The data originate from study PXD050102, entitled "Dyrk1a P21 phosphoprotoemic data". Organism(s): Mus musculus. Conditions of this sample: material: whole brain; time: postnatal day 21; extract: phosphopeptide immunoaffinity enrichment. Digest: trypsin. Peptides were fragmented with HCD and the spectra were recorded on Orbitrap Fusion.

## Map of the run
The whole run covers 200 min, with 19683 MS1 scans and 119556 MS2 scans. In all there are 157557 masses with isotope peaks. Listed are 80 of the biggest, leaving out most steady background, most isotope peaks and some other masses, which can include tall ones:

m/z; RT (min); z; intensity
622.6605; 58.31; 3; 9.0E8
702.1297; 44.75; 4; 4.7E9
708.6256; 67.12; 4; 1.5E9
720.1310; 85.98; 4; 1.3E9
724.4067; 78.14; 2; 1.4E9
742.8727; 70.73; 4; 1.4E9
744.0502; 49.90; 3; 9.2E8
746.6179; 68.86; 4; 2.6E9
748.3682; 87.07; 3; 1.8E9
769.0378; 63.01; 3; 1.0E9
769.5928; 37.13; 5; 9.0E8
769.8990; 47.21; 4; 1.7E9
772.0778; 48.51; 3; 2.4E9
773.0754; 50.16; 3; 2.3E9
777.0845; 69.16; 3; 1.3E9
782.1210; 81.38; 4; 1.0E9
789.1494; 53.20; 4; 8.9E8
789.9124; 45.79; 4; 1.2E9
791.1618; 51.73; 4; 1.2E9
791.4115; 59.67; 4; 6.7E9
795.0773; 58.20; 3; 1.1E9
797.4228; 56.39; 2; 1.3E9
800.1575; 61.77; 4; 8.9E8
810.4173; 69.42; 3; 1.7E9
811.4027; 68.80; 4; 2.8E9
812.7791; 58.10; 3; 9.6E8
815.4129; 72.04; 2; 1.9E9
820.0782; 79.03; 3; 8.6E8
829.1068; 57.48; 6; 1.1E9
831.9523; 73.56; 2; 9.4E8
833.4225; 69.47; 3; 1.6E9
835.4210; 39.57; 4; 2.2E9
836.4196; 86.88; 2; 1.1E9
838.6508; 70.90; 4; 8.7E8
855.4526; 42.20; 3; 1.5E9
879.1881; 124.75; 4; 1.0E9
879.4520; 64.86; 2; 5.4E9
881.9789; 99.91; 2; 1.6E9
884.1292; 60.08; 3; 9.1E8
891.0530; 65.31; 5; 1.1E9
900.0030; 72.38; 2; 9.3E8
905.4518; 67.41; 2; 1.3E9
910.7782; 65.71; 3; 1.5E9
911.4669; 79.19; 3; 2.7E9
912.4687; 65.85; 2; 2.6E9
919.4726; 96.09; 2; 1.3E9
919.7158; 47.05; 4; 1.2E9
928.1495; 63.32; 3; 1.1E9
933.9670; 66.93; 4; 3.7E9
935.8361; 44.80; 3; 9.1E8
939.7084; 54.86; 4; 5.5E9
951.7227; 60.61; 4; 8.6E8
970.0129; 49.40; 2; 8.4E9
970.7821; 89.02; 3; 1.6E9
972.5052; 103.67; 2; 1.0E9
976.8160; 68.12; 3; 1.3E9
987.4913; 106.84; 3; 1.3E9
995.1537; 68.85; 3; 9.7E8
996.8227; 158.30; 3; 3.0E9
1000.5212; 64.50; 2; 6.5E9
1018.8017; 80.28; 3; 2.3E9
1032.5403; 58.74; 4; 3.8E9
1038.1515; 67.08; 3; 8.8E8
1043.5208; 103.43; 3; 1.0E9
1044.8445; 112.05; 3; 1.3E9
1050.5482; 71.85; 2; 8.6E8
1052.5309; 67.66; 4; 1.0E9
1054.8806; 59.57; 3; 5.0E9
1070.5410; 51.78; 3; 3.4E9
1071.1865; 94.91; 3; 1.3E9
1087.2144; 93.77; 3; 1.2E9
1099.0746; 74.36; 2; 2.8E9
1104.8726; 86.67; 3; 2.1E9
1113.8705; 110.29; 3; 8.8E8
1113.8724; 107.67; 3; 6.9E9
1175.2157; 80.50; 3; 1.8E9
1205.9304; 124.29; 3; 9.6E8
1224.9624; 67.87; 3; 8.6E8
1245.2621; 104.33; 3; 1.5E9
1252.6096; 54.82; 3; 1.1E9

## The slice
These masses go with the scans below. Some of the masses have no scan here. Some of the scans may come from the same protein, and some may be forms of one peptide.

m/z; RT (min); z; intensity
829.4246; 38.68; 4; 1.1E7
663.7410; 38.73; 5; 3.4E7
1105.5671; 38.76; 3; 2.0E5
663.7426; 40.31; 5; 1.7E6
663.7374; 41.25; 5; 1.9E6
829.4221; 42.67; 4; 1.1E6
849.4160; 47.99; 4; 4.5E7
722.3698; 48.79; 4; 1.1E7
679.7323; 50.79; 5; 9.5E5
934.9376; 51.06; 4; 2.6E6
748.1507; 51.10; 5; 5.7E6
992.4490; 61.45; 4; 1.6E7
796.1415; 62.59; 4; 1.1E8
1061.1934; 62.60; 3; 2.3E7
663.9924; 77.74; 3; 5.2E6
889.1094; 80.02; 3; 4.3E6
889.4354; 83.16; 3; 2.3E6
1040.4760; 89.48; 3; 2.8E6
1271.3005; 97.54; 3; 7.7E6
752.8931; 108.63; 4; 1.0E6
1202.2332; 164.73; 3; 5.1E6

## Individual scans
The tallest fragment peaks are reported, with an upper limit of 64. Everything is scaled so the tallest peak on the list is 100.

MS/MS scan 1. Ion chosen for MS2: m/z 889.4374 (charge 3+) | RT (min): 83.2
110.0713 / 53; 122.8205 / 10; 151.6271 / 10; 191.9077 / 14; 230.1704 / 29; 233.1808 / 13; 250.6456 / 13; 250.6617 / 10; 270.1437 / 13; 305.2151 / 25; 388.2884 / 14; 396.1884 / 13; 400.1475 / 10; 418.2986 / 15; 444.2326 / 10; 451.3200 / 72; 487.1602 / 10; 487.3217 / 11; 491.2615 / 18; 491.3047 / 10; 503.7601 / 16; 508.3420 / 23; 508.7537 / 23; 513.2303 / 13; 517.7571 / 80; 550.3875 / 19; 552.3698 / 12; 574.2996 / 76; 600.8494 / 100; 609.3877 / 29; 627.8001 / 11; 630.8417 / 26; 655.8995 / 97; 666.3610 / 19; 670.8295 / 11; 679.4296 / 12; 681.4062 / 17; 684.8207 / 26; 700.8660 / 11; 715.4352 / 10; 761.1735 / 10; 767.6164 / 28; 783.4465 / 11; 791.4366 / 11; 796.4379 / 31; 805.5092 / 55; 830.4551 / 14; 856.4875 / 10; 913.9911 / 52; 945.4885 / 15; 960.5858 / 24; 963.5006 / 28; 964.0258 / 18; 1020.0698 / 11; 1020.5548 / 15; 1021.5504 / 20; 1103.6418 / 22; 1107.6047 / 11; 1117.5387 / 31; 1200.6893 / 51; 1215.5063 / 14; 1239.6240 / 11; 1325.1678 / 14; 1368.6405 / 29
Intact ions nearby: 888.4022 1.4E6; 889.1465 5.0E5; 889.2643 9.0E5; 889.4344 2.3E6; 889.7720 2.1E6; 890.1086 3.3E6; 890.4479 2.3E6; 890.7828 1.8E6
Marked peaks: 451.3200 y1+ +K[+304.2071] | 508.3420 y2+ +G | 609.3877 y3+ +T | 805.5092 y5+ +PV | 1103.6418 y8+ +PSN | 1200.6893 y9+ +P | 600.8494 y9++ | 418.2986 b1+ +[+304.2071]-L | 1215.5063 b8+ | 487.3217 b2-H3PO4+ | 715.4352 b4-H3PO4+ | 830.4551 b5-H3PO4+ | 945.4885 b6-H3PO4+ | 1117.5387 b8-H3PO4+ | 627.8001 b9-H3PO4++ | 1368.6405 b10-H3PO4+ | 684.8207 b10-H3PO4++ | 396.1884 int NPPS | 110.0713 imm H | 305.2151 whole tag
Rank 1: [+304.2071]-LS[+79.9663]LDDDGN[+0.9840]HNPPSNPVTGK[+304.2071] - fairly high, 90%
Source protein: Bridge-like lipid transfer protein family member 3B (Bltp3b, A2RSJ4)

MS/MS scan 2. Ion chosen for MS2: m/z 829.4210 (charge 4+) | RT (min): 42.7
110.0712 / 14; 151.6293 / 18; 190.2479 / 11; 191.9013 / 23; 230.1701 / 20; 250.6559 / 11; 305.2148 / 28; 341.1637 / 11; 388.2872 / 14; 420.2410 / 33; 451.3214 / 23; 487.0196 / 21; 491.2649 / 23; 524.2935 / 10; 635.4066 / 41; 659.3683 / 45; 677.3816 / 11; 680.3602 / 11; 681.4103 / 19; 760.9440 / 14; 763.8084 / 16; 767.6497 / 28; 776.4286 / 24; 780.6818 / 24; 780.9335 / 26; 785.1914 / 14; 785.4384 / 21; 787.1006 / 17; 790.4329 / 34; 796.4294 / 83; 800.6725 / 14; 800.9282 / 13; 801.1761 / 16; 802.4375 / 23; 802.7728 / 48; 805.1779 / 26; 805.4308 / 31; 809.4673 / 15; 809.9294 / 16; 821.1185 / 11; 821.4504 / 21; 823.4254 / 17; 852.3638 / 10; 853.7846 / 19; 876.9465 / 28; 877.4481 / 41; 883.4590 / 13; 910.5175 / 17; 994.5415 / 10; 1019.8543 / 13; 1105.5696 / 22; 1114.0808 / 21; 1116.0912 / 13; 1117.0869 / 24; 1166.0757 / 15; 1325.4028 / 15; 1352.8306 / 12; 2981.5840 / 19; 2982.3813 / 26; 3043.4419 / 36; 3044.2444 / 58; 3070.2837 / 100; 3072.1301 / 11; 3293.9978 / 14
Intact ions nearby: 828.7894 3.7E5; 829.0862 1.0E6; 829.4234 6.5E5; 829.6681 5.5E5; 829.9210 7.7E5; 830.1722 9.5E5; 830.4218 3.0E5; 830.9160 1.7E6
Marked peaks: 451.3214 y1+ +K[+304.2071] | 681.4103 y3+ +TE | 809.4673 y4+ +Q | 910.5175 y5+ +T | 524.2935 y6++ +H | 680.3602 y9++ +SPQ | 883.4590 y13++ | 853.7846 y17+++ | 1105.5696 parent+++ | 110.0712 imm H | 305.2148 whole tag
Rank 1: [+304.2071]-NLGS[+79.9663]PPK[+304.2071]S[+79.9663]PTHASPQHTQTEK[+304.2071] - fairly high, 85%
Source protein: Bridge-like lipid transfer protein family member 3B (Bltp3b, A2RSJ4)

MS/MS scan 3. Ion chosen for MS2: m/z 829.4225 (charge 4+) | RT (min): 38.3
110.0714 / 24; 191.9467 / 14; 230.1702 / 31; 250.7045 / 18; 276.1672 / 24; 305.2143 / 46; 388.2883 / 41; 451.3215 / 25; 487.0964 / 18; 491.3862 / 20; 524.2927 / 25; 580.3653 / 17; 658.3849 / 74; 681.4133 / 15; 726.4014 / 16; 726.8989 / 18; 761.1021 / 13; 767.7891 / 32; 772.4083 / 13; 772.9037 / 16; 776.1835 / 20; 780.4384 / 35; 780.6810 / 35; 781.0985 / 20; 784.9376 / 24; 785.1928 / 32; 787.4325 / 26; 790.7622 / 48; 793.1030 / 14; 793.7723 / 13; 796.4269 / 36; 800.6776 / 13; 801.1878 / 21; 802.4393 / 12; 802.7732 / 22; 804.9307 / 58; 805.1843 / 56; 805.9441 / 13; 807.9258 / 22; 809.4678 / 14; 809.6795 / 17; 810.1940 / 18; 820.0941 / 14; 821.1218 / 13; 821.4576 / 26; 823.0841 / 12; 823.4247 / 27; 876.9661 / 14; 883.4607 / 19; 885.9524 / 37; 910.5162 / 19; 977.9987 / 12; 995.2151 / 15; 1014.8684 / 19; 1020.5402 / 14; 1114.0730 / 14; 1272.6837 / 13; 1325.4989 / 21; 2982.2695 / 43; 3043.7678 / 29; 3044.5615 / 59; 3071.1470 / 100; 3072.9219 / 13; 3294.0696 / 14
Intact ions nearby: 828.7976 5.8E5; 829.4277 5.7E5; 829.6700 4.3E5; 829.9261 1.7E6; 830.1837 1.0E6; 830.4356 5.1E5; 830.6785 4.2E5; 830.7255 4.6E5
Same precursor as scan 2, but 4 min earlier. The peaks in common include that scan's y1+, y3+, y4+, y5+, y6++ and y13++.
Marked peaks: 451.3215 y1+ +K[+304.2071] | 580.3653 y2+ +E | 681.4133 y3+ +T | 809.4678 y4+ +Q | 910.5162 y5+ +T | 524.2927 y6++ +H | 1272.6837 y8+ +PQ | 883.4607 y13++ | 658.3849 b4-H3PO4+ | 726.4014 b8-H3PO4++ | 804.9307 parent-H3PO4++++ | 110.0714 imm H | 305.2143 whole tag | 726.8989 b8-H3PO4++ isotope | 805.1843 parent-H3PO4++++ isotope
Rank 1: [+304.2071]-NLGS[+79.9663]PPK[+304.2071]S[+79.9663]PTHASPQHTQTEK[+304.2071] - fairly high, 90%
Source protein: Bridge-like lipid transfer protein family member 3B (Bltp3b, A2RSJ4)

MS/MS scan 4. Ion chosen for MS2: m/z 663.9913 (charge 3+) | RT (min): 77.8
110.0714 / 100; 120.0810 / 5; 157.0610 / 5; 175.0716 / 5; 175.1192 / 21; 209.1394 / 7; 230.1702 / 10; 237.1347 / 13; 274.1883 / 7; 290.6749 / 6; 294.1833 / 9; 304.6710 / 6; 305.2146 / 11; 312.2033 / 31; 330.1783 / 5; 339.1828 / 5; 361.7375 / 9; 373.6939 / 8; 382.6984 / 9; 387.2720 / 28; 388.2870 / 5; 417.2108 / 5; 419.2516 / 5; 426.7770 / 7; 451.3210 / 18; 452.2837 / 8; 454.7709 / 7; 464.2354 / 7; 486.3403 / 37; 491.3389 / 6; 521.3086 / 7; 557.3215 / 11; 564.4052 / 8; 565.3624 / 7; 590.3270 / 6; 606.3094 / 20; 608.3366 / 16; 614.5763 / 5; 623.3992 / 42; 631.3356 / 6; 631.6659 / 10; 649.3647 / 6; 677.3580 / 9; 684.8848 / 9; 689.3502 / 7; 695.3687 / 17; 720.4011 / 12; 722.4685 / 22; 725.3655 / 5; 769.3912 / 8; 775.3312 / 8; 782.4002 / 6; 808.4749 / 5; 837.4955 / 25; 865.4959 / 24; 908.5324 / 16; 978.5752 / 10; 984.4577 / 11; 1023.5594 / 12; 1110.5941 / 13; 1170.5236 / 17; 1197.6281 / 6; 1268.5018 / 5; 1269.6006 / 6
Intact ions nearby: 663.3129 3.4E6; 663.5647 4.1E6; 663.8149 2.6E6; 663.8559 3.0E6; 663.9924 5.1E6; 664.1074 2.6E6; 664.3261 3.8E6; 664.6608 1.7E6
Marked peaks: 175.1192 y1+ +R | 274.1883 y2+ +V | 387.2720 y3+ +L | 486.3403 y4+ +V | 623.3992 y5+ +H | 312.2033 y5++ | 722.4685 y6+ +V | 361.7375 y6++ | 837.4955 y7+ +D | 419.2516 y7++ | 908.5324 y8+ +A | 454.7709 y8++ | 1023.5594 y9+ +D | 1110.5941 y10+ +S | 1197.6281 y11+ +S | 452.2837 b1+ +[+304.2071]-F | 1268.5018 b9+ | 521.3086 b2-H3PO4+ | 608.3366 b3-H3PO4+ | 695.3687 b4-H3PO4+ | 775.3312 b4-H2O+ | 782.4002 b5-H3PO4+ | 984.4577 b7-H3PO4+ | 1170.5236 b9-H3PO4+ | 1269.6006 b10-H3PO4+ | 631.3356 parent-H3PO4+++ | 157.0610 int SS-H2O | 175.0716 int SS | 209.1394 int VH-CO | 237.1347 int VH | 110.0714 imm H | 120.0810 imm F | 305.2146 whole tag | 631.6659 parent-H3PO4+++ isotope
Rank 1: [+304.2071]-FS[+79.9663]SSSSDADVHVLVR - medium, 75%; [+304.2071]-FSS[+79.9663]SSSDADVHVLVR - very low, 20%
The fragments leave the site open.
Source protein: Bridge-like lipid transfer protein family member 3B (Bltp3b, A2RSJ4)

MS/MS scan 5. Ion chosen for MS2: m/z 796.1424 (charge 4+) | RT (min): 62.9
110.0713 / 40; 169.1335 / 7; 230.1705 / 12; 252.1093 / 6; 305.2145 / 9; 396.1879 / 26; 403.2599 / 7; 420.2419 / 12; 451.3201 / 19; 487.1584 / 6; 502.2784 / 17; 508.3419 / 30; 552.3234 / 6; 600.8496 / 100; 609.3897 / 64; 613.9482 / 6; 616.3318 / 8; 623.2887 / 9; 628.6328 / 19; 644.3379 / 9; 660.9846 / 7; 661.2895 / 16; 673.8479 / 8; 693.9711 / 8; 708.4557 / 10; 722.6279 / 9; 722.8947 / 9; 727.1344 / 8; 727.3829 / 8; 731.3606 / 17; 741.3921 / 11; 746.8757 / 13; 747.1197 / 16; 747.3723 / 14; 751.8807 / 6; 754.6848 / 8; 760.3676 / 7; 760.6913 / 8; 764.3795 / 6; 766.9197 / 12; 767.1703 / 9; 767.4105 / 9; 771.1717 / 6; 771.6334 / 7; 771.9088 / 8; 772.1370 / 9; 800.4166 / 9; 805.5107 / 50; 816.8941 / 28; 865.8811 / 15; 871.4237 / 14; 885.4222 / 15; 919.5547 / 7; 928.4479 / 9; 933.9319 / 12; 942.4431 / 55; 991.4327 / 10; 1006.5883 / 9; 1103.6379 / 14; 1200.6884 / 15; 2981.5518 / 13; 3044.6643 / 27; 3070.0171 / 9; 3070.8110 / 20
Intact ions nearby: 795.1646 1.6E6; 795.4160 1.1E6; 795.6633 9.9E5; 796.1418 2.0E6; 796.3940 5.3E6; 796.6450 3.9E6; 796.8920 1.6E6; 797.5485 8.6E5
Marked peaks: 451.3201 y1+ +K[+304.2071] | 508.3419 y2+ +G | 609.3897 y3+ +T | 708.4557 y4+ +V | 805.5107 y5+ +P | 403.2599 y5++ | 919.5547 y6+ +N | 1006.5883 y7+ +S | 1103.6379 y8+ +P | 552.3234 y8++ | 1200.6884 y9+ +P | 600.8496 y9++ | 420.2419 b1+ +[+304.2071]-D | 865.8811 b13++ | 991.4327 b15++ +HN | 661.2895 b15+++ | 502.2784 b7-H3PO4++ | 616.3318 b9-H3PO4++ | 673.8479 b10-H3PO4++ | 731.3606 b11-H3PO4++ | 816.8941 b13-H3PO4++ | 885.4222 b14-H3PO4++ | 942.4431 b15-H3PO4++ | 252.1093 int NH | 396.1879 int NPPS | 110.0713 imm H | 305.2145 whole tag
Rank 1: [+304.2071]-DGS[+79.9663]TRLSLDDDGNHNPPSNPVTGK[+304.2071] - low, 40%; [+304.2071]-DGSTRLS[+79.9663]LDDDGNHNPPSNPVTGK[+304.2071] - very low, 35%; [+304.2071]-DGST[+79.9663]RLSLDDDGNHNPPSNPVTGK[+304.2071] - very low, 20%
The fragments leave the site open.
Source protein: Bridge-like lipid transfer protein family member 3B (Bltp3b, A2RSJ4)

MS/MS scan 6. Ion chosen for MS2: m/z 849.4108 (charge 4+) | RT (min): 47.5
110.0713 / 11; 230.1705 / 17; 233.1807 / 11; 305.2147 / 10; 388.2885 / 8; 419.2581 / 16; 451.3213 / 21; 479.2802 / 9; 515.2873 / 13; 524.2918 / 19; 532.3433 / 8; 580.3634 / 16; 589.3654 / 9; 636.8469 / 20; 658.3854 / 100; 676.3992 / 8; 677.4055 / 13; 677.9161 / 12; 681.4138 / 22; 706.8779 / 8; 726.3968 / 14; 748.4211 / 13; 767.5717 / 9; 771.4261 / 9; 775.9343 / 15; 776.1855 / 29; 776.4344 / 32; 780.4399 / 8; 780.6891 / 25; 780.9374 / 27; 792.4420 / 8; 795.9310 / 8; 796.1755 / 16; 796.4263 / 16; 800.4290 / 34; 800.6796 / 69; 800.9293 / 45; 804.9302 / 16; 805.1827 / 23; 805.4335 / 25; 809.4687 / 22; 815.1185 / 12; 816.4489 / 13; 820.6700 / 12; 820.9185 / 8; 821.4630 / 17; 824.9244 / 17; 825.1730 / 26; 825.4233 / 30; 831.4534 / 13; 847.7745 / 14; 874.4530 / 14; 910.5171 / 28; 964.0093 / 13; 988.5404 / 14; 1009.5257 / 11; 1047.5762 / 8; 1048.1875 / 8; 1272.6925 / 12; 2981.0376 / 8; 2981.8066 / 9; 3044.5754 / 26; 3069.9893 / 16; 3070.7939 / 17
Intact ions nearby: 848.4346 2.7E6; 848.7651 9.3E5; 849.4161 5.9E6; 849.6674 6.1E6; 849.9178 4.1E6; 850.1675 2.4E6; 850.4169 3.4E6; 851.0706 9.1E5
Relative to scan 3, this peptide measures about 79.95 Da heavier. Recurring here: that scan's y1+, y2+, y3+, y4+, y5+, y6++ and y8+.
Marked peaks: 451.3213 y1+ +K[+304.2071] | 580.3634 y2+ +E | 681.4138 y3+ +T | 809.4687 y4+ +Q | 910.5171 y5+ +T | 1047.5762 y6+ +H | 524.2918 y6++ | 1272.6925 y8+ +PQ | 636.8469 y8++ | 419.2581 b1+ +[+304.2071]-N | 532.3433 b2+ +L | 589.3654 b3+ +G | 792.4420 y4-NH3+ | 515.2873 y6-H2O++ | 706.8779 y10-H3PO4++ | 658.3854 b4-H3PO4+ | 726.3968 b8-H3PO4++ | 824.9244 parent-H3PO4++++ | 110.0713 imm H | 305.2147 whole tag | 825.1730 parent-H3PO4++++ isotope | 825.4233 parent-H3PO4++++ 2nd isotope
Rank 1: [+304.2071]-NLGS[+79.9663]PPK[+304.2071]S[+79.9663]PTHAS[+79.9663]PQHTQTEK[+304.2071] - medium, 75%; [+304.2071]-NLGSPPK[+304.2071]S[+79.9663]PT[+79.9663]HAS[+79.9663]PQHTQTEK[+304.2071] - very low, 5%
The fragments leave the site open.
Source protein: Bridge-like lipid transfer protein family member 3B (Bltp3b, A2RSJ4), if the peptide is right

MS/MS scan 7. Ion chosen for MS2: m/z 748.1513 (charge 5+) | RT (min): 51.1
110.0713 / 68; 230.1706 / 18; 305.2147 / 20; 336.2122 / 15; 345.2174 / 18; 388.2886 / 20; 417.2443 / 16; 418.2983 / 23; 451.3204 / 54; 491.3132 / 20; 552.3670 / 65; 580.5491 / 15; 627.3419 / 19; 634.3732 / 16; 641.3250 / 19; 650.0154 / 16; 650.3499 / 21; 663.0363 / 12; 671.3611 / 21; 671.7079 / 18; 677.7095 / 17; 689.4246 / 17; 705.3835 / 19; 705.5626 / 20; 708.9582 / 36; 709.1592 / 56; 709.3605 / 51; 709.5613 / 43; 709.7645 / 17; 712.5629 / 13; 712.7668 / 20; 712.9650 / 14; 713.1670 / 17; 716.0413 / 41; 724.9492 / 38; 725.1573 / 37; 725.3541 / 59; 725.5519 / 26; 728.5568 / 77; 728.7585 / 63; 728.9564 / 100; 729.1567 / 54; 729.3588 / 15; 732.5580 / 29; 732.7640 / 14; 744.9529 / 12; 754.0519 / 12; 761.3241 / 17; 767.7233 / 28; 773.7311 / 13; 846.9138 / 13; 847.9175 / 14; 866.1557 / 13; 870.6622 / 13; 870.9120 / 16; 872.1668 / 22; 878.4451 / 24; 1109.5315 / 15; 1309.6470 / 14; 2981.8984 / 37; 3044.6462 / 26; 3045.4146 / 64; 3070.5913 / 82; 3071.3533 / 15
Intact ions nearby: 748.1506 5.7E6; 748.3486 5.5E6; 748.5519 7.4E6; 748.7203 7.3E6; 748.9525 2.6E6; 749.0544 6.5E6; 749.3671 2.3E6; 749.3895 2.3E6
Marked peaks: 451.3204 y1+ +K[+304.2071] | 552.3670 y2+ +T | 689.4246 y3+ +H | 345.2174 y3++ | 417.2443 y5++ +GS | 641.3250 y9++ | 418.2983 b1+ +[+304.2071]-I | 634.3732 b3+ +SE | 878.4451 b5+ +DE | 1109.5315 b8+ +SSG | 1309.6470 b10+ +LS | 336.2122 y3-H2O++ | 725.3541 y11-H2O++ | 728.5568 parent-H3PO4^5 | 110.0713 imm H | 305.2147 whole tag | 728.7585 parent-H3PO4^5 isotope | 728.9564 parent-H3PO4^5 2nd isotope | 729.1567 parent-H3PO4^5 3rd isotope
Rank 1: [+304.2071]-ISEDESSGLSHK[+304.2071]S[+79.9663]GS[+79.9663]GEMTSEGSHTK[+304.2071] - very low, 35%; [+304.2071]-ISEDESSGLSHK[+304.2071]SGS[+79.9663]GEMTS[+79.9663]EGSHTK[+304.2071] - very low, 10%; [+304.2071]-ISEDESSGLSHK[+304.2071]S[+79.9663]GSGEMTS[+79.9663]EGSHTK[+304.2071] - very low, 10%; [+304.2071]-ISEDESSGLSHK[+304.2071]SGS[+79.9663]GEMT[+79.9663]SEGSHTK[+304.2071] - very low, 10%
The fragments leave the site open.
Source protein: Bridge-like lipid transfer protein family member 3B (Bltp3b, A2RSJ4), if the peptide is right

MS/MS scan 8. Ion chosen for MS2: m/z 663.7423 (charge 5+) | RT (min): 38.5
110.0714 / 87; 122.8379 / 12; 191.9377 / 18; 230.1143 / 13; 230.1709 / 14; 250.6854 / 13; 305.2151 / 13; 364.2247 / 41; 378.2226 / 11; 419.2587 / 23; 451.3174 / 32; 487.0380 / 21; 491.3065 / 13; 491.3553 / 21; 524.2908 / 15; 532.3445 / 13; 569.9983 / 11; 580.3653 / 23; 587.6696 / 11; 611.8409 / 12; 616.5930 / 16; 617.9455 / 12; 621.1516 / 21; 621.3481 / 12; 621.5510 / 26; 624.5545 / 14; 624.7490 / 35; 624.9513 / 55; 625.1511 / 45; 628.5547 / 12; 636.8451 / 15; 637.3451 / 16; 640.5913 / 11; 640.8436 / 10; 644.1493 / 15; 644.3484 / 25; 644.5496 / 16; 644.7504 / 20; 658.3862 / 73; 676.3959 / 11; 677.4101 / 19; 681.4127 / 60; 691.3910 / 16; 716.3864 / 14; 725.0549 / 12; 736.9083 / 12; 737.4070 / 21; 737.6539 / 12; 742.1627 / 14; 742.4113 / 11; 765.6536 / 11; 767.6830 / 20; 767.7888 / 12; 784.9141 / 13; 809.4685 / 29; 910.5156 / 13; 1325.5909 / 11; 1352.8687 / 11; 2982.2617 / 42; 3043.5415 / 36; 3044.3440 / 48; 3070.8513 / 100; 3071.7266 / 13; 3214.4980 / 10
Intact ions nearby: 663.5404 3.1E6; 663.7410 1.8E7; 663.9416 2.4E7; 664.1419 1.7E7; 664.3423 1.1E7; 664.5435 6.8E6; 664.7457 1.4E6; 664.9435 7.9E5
Marked peaks: 451.3174 y1+ +K[+304.2071] | 580.3653 y2+ +E | 681.4127 y3+ +T | 809.4685 y4+ +Q | 910.5156 y5+ +T | 524.2908 y6++ +H | 636.8451 y8++ +PQ | 419.2587 b1+ +[+304.2071]-N | 532.3445 b2+ +L | 658.3862 b4-H3PO4+ | 644.1493 parent-H3PO4^5 | 110.0714 imm H | 305.2151 whole tag | 637.3451 y8++ isotope | 644.3484 parent-H3PO4^5 isotope | 644.5496 parent-H3PO4^5 2nd isotope | 644.7504 parent-H3PO4^5 3rd isotope
Rank 1: [+304.2071]-NLGS[+79.9663]PPK[+304.2071]S[+79.9663]PTHASPQHTQTEK[+304.2071] - low, 40%; [+304.2071]-NLGS[+79.9663]PPK[+304.2071]SPTHAS[+79.9663]PQHTQTEK[+304.2071] - very low, 25%; [+304.2071]-NLGSPPK[+304.2071]S[+79.9663]PTHAS[+79.9663]PQHTQTEK[+304.2071] - very low, 15%; [+304.2071]-NLGS[+79.9663]PPK[+304.2071]SPT[+79.9663]HASPQHTQTEK[+304.2071] - very low, 5%
The fragments leave the site open.
Source protein: Bridge-like lipid transfer protein family member 3B (Bltp3b, A2RSJ4)

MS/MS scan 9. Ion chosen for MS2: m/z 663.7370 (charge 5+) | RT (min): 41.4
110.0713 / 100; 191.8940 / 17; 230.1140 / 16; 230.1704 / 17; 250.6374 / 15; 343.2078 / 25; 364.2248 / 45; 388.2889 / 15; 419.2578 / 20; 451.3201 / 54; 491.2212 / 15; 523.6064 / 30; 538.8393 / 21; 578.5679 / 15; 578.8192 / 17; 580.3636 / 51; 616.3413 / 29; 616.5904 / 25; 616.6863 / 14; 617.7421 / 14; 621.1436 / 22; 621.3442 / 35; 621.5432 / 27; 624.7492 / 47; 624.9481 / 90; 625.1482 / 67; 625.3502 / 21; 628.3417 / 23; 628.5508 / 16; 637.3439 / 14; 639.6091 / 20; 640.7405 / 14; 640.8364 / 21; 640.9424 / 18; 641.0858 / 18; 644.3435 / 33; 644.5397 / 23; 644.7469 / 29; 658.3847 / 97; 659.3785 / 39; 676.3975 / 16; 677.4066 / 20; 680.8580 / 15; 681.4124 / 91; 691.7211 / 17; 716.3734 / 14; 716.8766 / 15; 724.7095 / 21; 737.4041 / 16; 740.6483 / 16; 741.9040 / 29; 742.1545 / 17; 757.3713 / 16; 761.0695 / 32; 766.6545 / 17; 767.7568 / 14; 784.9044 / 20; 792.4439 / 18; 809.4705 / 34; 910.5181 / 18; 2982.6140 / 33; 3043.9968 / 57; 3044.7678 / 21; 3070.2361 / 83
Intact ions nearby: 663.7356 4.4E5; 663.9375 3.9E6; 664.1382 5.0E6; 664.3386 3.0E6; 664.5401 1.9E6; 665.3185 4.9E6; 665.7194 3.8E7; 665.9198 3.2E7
The same neutral mass as scan 2, in a different charge state. A modification may sit on another residue here, which would move the fragments between the two sites. The peaks in common include that scan's y1+, y3+, y4+ and y5+.
Marked peaks: 451.3201 y1+ +K[+304.2071] | 580.3636 y2+ +E | 681.4124 y3+ +T | 809.4705 y4+ +Q | 910.5181 y5+ +T | 419.2578 b1+ +[+304.2071]-N | 676.3975 b4+ +LGS | 792.4439 y4-NH3+ | 658.3847 b4-H2O+ | 110.0713 imm H
Rank 1: [+304.2071]-NLGSPPK[+304.2071]S[+79.9663]PTHAS[+79.9663]PQHTQTEK[+304.2071] - low, 55%; [+304.2071]-NLGSPPK[+304.2071]S[+79.9663]PT[+79.9663]HASPQHTQTEK[+304.2071] - very low, 20%; [+304.2071]-NLGSPPK[+304.2071]SPT[+79.9663]HAS[+79.9663]PQHTQTEK[+304.2071] - very low, 10%
The fragments leave the site open.
Source protein: Bridge-like lipid transfer protein family member 3B (Bltp3b, A2RSJ4)

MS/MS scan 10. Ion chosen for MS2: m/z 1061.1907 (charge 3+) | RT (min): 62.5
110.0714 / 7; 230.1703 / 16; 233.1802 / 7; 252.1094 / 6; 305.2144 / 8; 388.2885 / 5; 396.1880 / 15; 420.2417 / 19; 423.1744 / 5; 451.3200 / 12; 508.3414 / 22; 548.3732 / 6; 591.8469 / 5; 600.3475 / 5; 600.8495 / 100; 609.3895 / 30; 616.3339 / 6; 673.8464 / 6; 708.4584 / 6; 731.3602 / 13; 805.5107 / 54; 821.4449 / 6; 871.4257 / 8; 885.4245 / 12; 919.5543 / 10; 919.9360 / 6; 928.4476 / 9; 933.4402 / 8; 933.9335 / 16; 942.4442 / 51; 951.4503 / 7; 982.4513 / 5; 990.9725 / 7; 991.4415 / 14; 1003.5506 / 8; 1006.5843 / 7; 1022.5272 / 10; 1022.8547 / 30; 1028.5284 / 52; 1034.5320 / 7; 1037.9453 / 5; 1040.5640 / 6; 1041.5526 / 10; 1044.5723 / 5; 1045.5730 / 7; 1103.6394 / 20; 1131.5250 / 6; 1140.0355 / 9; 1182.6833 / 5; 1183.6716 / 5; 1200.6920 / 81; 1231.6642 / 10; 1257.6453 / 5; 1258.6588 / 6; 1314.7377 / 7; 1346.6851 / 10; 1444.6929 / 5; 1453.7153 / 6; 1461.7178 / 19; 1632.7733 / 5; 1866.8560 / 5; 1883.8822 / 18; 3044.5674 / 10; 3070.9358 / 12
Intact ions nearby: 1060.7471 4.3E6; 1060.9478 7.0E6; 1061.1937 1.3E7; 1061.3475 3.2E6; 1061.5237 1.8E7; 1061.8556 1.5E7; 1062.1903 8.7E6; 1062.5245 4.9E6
Relative to scan 1, the neutral mass is about 515.26 Da heavier. Shared peaks include scan 1's y1+, y2+, y3+, y5+, y8+, y9+ and y9++.
Marked peaks: 451.3200 y1+ +K[+304.2071] | 508.3414 y2+ +G | 609.3895 y3+ +T | 708.4584 y4+ +V | 805.5107 y5+ +P | 919.5543 y6+ +N | 1006.5843 y7+ +S | 1103.6394 y8+ +P | 1200.6920 y9+ +P | 600.8495 y9++ | 1314.7377 y10+ +N | 420.2417 b1+ +[+304.2071]-D | 821.4449 b5+ | 991.4415 b15++ | 1182.6833 y9-H2O+ | 1183.6716 y9-NH3+ | 591.8469 y9-H2O++ | 1003.5506 b7-H3PO4+ | 1231.6642 b9-H3PO4+ | 616.3339 b9-H3PO4++ | 1346.6851 b10-H3PO4+ | 673.8464 b10-H3PO4++ | 1461.7178 b11-H3PO4+ | 731.3602 b11-H3PO4++ | 1632.7733 b13-H3PO4+ | 885.4245 b14-H3PO4++ | 1883.8822 b15-H3PO4+ | 942.4442 b15-H3PO4++ | 990.9725 b16-H3PO4++ | 1140.0355 b19-H3PO4++ | 1028.5284 parent-H3PO4+++ | 252.1094 int NH | 396.1880 int NPPS | 423.1744 int GNHN | 110.0714 imm H | 305.2144 whole tag
Rank 1: [+304.2071]-DGSTRLS[+79.9663]LDDDGNHNPPSNPVTGK[+304.2071] - fairly high, 90%; [+304.2071]-DGS[+79.9663]TRLSLDDDGNHNPPSNPVTGK[+304.2071] - very low, 5%
The fragments leave the site open.
Source protein: Bridge-like lipid transfer protein family member 3B (Bltp3b, A2RSJ4)

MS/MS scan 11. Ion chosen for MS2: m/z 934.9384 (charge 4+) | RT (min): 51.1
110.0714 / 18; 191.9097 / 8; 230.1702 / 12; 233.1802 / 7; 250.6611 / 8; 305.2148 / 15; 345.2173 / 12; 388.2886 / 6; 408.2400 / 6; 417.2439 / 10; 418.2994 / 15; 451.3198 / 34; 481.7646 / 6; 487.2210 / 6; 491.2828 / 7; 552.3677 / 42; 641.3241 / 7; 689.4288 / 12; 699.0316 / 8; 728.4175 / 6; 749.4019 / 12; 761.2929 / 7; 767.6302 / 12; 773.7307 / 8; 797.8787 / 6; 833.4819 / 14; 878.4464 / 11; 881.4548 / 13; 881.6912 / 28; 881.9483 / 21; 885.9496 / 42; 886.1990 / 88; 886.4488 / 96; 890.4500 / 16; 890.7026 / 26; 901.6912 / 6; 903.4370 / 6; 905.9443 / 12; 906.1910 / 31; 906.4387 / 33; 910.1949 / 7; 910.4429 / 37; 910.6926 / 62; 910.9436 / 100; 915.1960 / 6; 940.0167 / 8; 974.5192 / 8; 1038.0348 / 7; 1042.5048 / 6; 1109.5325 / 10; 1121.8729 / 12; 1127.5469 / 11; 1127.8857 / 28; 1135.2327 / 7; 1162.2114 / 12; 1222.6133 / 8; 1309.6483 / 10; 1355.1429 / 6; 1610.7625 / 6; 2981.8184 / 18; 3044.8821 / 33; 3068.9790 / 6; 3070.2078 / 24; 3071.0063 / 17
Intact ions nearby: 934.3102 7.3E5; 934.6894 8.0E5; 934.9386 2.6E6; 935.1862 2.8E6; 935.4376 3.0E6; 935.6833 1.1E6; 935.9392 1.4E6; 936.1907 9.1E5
Marked peaks: 451.3198 y1+ +K[+304.2071] | 552.3677 y2+ +T | 689.4288 y3+ +H | 345.2173 y3++ | 833.4819 y5+ +GS | 417.2439 y5++ | 481.7646 y6++ +E | 641.3241 y9++ +MTS | 418.2994 b1+ +[+304.2071]-I | 749.4019 b4+ +SED | 878.4464 b5+ +E | 1109.5325 b8+ +SSG | 1222.6133 b9+ +L | 1309.6483 b10+ +S | 940.0167 b12++ +HK[+304.2071] | 408.2400 y5-H2O++ | 974.5192 b13-H3PO4++ | 910.4429 parent-H3PO4++++ | 110.0714 imm H | 305.2148 whole tag | 910.6926 parent-H3PO4++++ isotope | 910.9436 parent-H3PO4++++ 2nd isotope
Rank 1: [+304.2071]-ISEDESSGLSHK[+304.2071]S[+79.9663]GS[+79.9663]GEMTSEGSHTK[+304.2071] - medium, 80%; [+304.2071]-ISEDESSGLSHK[+304.2071]S[+79.9663]GSGEMTS[+79.9663]EGSHTK[+304.2071] - very low, 10%
The fragments leave the site open.
Source protein: Bridge-like lipid transfer protein family member 3B (Bltp3b, A2RSJ4)

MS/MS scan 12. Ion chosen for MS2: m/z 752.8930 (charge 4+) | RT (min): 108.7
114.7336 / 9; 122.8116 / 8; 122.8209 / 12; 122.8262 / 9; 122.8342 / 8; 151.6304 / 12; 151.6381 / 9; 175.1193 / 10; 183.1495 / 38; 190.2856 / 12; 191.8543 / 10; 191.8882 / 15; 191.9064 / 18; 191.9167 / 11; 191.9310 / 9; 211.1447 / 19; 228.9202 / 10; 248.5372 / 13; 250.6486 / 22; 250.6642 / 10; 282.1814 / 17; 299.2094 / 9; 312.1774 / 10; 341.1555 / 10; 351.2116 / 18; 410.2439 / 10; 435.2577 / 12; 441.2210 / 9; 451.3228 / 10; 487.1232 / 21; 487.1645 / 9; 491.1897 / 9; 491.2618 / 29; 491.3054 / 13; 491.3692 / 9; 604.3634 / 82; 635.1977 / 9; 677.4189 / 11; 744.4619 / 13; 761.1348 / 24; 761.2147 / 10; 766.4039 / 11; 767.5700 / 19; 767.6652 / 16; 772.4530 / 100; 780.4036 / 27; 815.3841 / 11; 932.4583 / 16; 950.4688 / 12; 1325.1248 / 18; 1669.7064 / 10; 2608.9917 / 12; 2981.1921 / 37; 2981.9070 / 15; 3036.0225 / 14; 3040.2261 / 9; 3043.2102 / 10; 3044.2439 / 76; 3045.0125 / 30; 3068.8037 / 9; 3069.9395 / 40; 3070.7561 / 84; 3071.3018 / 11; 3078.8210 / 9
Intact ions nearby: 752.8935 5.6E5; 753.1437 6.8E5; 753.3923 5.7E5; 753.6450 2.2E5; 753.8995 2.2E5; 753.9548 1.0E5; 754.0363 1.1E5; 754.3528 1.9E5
Marked peaks: 175.1193 y1+ +R | 312.1774 y2+ +H | 441.2210 y3+ +E | 780.4036 y6+ +PEL | 815.3841 y14++ | 604.3634 b3+ +[+304.2071]-ALD | 772.4530 b5+ +PA | 950.4688 y8-H3PO4+ | 766.4039 y14-H3PO4++ | 744.4619 a5+ | 282.1814 int APL
Rank 1: [+304.2071]-ALDPAPLAQPTPLGSVQTS[+79.9663]PELEHR - medium, 80%; [+304.2071]-ALDPAPLAQPTPLGSVQT[+79.9663]SPELEHR - very low, 10%
The fragments leave the site open.
Source protein: Transmembrane protein 266 (Tmem266, Q8BZB3)

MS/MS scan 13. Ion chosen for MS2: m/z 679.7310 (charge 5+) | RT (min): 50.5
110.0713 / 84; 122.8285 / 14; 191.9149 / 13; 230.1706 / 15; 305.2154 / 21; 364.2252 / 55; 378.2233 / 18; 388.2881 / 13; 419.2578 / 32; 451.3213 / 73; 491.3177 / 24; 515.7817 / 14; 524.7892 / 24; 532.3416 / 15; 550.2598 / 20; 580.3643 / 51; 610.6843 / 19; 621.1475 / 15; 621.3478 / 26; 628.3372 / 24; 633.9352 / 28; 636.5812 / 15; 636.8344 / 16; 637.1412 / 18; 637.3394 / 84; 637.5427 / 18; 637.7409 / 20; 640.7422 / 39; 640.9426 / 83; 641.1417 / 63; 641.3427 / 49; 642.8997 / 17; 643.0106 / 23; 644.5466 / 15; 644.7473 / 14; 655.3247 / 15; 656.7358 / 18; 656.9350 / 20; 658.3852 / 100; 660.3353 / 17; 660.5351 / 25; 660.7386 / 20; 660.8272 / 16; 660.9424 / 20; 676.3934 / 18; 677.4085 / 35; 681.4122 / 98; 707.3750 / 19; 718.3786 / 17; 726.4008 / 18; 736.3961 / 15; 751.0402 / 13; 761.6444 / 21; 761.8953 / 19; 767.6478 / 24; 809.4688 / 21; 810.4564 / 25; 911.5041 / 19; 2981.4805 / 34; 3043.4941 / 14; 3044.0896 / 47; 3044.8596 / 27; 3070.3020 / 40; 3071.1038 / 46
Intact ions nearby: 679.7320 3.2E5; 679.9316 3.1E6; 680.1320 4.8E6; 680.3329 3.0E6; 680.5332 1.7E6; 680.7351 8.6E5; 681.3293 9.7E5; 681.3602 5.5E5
Relative to scan 3, this peptide measures about 79.96 Da heavier. The peaks in common include that scan's y1+, y2+, y3+ and y4+.
Marked peaks: 451.3213 y1+ +K[+304.2071] | 580.3643 y2+ +E | 681.4122 y3+ +T | 809.4688 y4+ +Q | 419.2578 b1+ +[+304.2071]-N | 532.3416 b2+ +L | 515.7817 y6-NH3++ | 628.3372 y8-NH3++ | 658.3852 b4-H3PO4+ | 642.8997 b7-H3PO4++ | 726.4008 b8-H3PO4++ | 110.0713 imm H | 305.2154 whole tag
Rank 1: [+304.2071]-NLGS[+79.9663]PPK[+304.2071]S[+79.9663]PTHAS[+79.9663]PQHTQTEK[+304.2071] - low, 60%; [+304.2071]-NLGS[+79.9663]PPK[+304.2071]S[+79.9663]PT[+79.9663]HASPQHTQTEK[+304.2071] - very low, 15%; [+304.2071]-NLGS[+79.9663]PPK[+304.2071]S[+79.9663]PTHASPQHT[+79.9663]QTEK[+304.2071] - very low, 15%
The fragments leave the site open.
Source protein: Bridge-like lipid transfer protein family member 3B (Bltp3b, A2RSJ4)

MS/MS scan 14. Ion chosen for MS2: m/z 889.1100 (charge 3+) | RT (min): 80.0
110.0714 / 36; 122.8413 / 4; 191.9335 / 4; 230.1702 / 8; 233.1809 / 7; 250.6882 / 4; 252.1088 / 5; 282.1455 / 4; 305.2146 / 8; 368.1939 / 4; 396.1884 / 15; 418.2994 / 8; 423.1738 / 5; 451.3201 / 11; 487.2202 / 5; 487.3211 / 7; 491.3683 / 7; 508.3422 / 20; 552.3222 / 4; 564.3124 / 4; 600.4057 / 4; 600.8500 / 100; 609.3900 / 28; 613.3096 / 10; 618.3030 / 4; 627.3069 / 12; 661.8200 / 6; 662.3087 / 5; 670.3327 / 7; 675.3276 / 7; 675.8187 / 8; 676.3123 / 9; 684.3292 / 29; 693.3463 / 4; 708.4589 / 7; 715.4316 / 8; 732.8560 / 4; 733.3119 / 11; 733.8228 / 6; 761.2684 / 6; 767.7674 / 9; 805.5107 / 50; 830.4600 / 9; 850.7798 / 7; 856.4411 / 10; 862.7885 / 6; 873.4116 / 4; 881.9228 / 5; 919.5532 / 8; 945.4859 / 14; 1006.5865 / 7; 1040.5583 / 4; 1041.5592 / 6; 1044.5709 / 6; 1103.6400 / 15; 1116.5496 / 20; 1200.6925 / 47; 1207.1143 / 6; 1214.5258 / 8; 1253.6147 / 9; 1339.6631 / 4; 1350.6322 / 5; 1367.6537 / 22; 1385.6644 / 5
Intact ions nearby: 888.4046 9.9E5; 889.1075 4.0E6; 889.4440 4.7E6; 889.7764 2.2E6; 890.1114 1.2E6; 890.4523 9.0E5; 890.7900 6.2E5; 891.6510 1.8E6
Against scan 1, the neutral mass is about 0.98 Da lighter. Recurring here: scan 1's b1+, y1+, y2+, y3+, y5+, y8+, y9+ and y9++. Moved by the same mass: scan 1's b8+ to 1214.5258.
Marked peaks: 451.3201 y1+ +K[+304.2071] | 508.3422 y2+ +G | 609.3900 y3+ +T | 708.4589 y4+ +V | 805.5107 y5+ +P | 919.5532 y6+ +N | 1006.5865 y7+ +S | 1103.6400 y8+ +P | 552.3222 y8++ | 1200.6925 y9+ +P | 600.8500 y9++ | 418.2994 b1+ +[+304.2071]-L | 1214.5258 b8+ | 733.3119 b10++ +HN | 487.3211 b2-H3PO4+ | 600.4057 b3-H3PO4+ | 715.4316 b4-H3PO4+ | 830.4600 b5-H3PO4+ | 945.4859 b6-H3PO4+ | 1116.5496 b8-H3PO4+ | 1253.6147 b9-H3PO4+ | 627.3069 b9-H3PO4++ | 1367.6537 b10-H3PO4+ | 684.3292 b10-H3PO4++ | 732.8560 b11-H3PO4++ | 881.9228 b14-H3PO4++ | 252.1088 int NH | 282.1455 int PPS | 396.1884 int NPPS | 423.1738 int GNHN | 110.0714 imm H | 305.2146 whole tag
Rank 1: [+304.2071]-LS[+79.9663]LDDDGNHNPPSNPVTGK[+304.2071] - high, 99%
Source protein: Bridge-like lipid transfer protein family member 3B (Bltp3b, A2RSJ4)

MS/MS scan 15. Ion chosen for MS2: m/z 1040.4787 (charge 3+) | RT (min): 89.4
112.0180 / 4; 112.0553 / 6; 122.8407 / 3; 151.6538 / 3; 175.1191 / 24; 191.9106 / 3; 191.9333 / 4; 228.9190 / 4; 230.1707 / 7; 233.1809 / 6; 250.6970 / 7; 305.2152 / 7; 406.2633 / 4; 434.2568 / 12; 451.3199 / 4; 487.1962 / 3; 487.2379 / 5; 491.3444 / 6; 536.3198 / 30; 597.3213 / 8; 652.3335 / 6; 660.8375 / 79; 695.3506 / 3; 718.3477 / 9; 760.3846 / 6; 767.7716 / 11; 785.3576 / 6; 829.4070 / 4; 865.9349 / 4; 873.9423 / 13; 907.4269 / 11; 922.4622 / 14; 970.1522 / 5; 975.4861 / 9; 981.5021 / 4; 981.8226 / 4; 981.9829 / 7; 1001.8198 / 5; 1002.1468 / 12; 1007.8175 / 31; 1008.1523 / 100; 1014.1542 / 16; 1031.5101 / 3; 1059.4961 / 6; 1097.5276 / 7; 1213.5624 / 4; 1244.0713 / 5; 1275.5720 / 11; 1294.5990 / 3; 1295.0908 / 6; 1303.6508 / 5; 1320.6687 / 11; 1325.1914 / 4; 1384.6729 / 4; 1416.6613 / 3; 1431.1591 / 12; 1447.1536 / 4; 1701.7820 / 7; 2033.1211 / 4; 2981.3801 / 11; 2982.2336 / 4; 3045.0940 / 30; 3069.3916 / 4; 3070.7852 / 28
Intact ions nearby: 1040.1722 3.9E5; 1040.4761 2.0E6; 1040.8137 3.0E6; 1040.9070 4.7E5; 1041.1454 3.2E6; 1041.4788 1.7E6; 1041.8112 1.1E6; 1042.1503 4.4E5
Marked peaks: 175.1191 y1+ +R | 536.3198 y4+ +TFL | 922.4622 y8+ | 1320.6687 y12+ | 660.8375 y12++ | 718.3477 y13++ +N[+0.9840] | 434.2568 b1+ +[+304.2071]-E | 597.3213 b2+ +Y | 760.3846 b3+ +Y | 1303.6508 y12-NH3+ | 1294.5990 y23-H3PO4++ | 829.4070 b4-H2O+ | 1059.4961 b6-H2O+ | 1275.5720 b8-H2O+ | 1701.7820 b12-H3PO4+ | 406.2633 a1+ | 1007.8175 parent-H3PO4+++ | 305.2152 whole tag | 1008.1523 parent-H3PO4+++ isotope | 1295.0908 y23-H3PO4++ isotope
Rank 1: [+304.2071]-EYYSTESEPLT[+79.9663]N[+0.9840]GGQRPSSDTFLR - fairly high, 90%
Source protein: Bridge-like lipid transfer protein family member 3B (Bltp3b, A2RSJ4)

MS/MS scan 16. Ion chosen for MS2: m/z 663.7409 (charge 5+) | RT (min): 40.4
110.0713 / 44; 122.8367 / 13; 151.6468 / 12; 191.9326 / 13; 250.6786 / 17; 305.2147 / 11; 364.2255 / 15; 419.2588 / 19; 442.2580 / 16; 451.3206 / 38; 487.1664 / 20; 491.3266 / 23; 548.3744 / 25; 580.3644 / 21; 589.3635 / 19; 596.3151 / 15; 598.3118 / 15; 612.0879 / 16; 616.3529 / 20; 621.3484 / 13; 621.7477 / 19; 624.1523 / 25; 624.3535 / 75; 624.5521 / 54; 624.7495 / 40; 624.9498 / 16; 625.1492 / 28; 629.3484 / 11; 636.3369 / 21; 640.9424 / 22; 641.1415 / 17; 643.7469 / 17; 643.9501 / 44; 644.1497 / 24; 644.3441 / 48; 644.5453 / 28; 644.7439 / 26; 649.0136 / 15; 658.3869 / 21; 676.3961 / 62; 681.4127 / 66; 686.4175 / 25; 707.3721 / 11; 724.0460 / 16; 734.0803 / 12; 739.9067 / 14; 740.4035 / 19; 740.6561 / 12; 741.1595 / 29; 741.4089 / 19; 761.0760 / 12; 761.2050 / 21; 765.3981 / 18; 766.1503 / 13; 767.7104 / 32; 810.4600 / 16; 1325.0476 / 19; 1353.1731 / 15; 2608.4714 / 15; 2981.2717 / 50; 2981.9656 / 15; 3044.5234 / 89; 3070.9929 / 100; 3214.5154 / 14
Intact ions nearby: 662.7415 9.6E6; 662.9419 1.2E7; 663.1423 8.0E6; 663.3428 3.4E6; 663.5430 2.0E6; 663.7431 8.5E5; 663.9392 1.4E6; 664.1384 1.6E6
The same neutral mass as scan 3, in a different charge state, but 2 min later. A modification may sit on another residue here, which would move the fragments between the two sites. Recurring here: scan 3's y1+, y2+ and y3+.
Marked peaks: 451.3206 y1+ +K[+304.2071] | 580.3644 y2+ +E | 681.4127 y3+ +T | 419.2588 b1+ +[+304.2071]-N | 589.3635 b3+ +LG | 676.3961 b4+ +S | 658.3869 b4-H2O+ | 686.4175 b8-H3PO4++ | 644.1497 parent-H3PO4^5 | 110.0713 imm H | 305.2147 whole tag
Rank 1: [+304.2071]-NLGSPPK[+304.2071]S[+79.9663]PTHAS[+79.9663]PQHTQTEK[+304.2071] - low, 50%; [+304.2071]-NLGSPPK[+304.2071]S[+79.9663]PT[+79.9663]HASPQHTQTEK[+304.2071] - very low, 15%; [+304.2071]-NLGSPPK[+304.2071]S[+79.9663]PTHASPQHT[+79.9663]QTEK[+304.2071] - very low, 15%
The fragments leave the site open.
Source protein: Bridge-like lipid transfer protein family member 3B (Bltp3b, A2RSJ4)

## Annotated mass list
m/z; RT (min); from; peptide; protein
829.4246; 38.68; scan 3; [+304.2071]-NLGS[+79.9663]PPK[+304.2071]S[+79.9663]PTHASPQHTQTEK[+304.2071]; Bltp3b
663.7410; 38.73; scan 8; [+304.2071]-NLGS[+79.9663]PPK[+304.2071]S[+79.9663]PTHASPQHTQTEK[+304.2071] (site uncertain); Bltp3b
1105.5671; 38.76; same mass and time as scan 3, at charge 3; [+304.2071]-NLGS[+79.9663]PPK[+304.2071]S[+79.9663]PTHASPQHTQTEK[+304.2071]; Bltp3b
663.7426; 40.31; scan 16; [+304.2071]-NLGSPPK[+304.2071]S[+79.9663]PTHAS[+79.9663]PQHTQTEK[+304.2071] (site uncertain); Bltp3b
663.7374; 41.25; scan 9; [+304.2071]-NLGSPPK[+304.2071]S[+79.9663]PTHAS[+79.9663]PQHTQTEK[+304.2071] (site uncertain); Bltp3b
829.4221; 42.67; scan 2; [+304.2071]-NLGS[+79.9663]PPK[+304.2071]S[+79.9663]PTHASPQHTQTEK[+304.2071]; Bltp3b
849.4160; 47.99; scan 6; [+304.2071]-NLGS[+79.9663]PPK[+304.2071]S[+79.9663]PTHAS[+79.9663]PQHTQTEK[+304.2071] (uncertain); Bltp3b, if the peptide is right
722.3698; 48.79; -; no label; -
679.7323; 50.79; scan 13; [+304.2071]-NLGS[+79.9663]PPK[+304.2071]S[+79.9663]PTHAS[+79.9663]PQHTQTEK[+304.2071] (site uncertain); Bltp3b
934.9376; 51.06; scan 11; [+304.2071]-ISEDESSGLSHK[+304.2071]S[+79.9663]GS[+79.9663]GEMTSEGSHTK[+304.2071] (site uncertain); Bltp3b
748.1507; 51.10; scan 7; [+304.2071]-ISEDESSGLSHK[+304.2071]S[+79.9663]GS[+79.9663]GEMTSEGSHTK[+304.2071] (only a guess); Bltp3b, if the peptide is right
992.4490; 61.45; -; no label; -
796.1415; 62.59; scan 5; [+304.2071]-DGS[+79.9663]TRLSLDDDGNHNPPSNPVTGK[+304.2071] (site uncertain); Bltp3b
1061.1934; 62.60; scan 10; [+304.2071]-DGSTRLS[+79.9663]LDDDGNHNPPSNPVTGK[+304.2071] (site uncertain); Bltp3b
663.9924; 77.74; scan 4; [+304.2071]-FS[+79.9663]SSSSDADVHVLVR (site uncertain); Bltp3b
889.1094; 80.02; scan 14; [+304.2071]-LS[+79.9663]LDDDGNHNPPSNPVTGK[+304.2071]; Bltp3b
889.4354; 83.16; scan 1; [+304.2071]-LS[+79.9663]LDDDGN[+0.9840]HNPPSNPVTGK[+304.2071]; Bltp3b
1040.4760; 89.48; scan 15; [+304.2071]-EYYSTESEPLT[+79.9663]N[+0.9840]GGQRPSSDTFLR; Bltp3b
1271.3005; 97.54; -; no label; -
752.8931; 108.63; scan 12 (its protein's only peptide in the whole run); [+304.2071]-ALDPAPLAQPTPLGSVQTS[+79.9663]PELEHR (site uncertain); Tmem266 (rests on one peptide)
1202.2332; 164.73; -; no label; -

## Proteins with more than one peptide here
- Scans 1, 2, 3, 4, 5, 8, 9, 10, 11, 13, 14, 15 and 16: 6 peptides of Bridge-like lipid transfer protein family member 3B (Bltp3b, A2RSJ4). These scans cover residues 411-431, 771-809, 974-999 and 1014-1037 of its 1457 residues. Scans 6 and 7 may belong here too.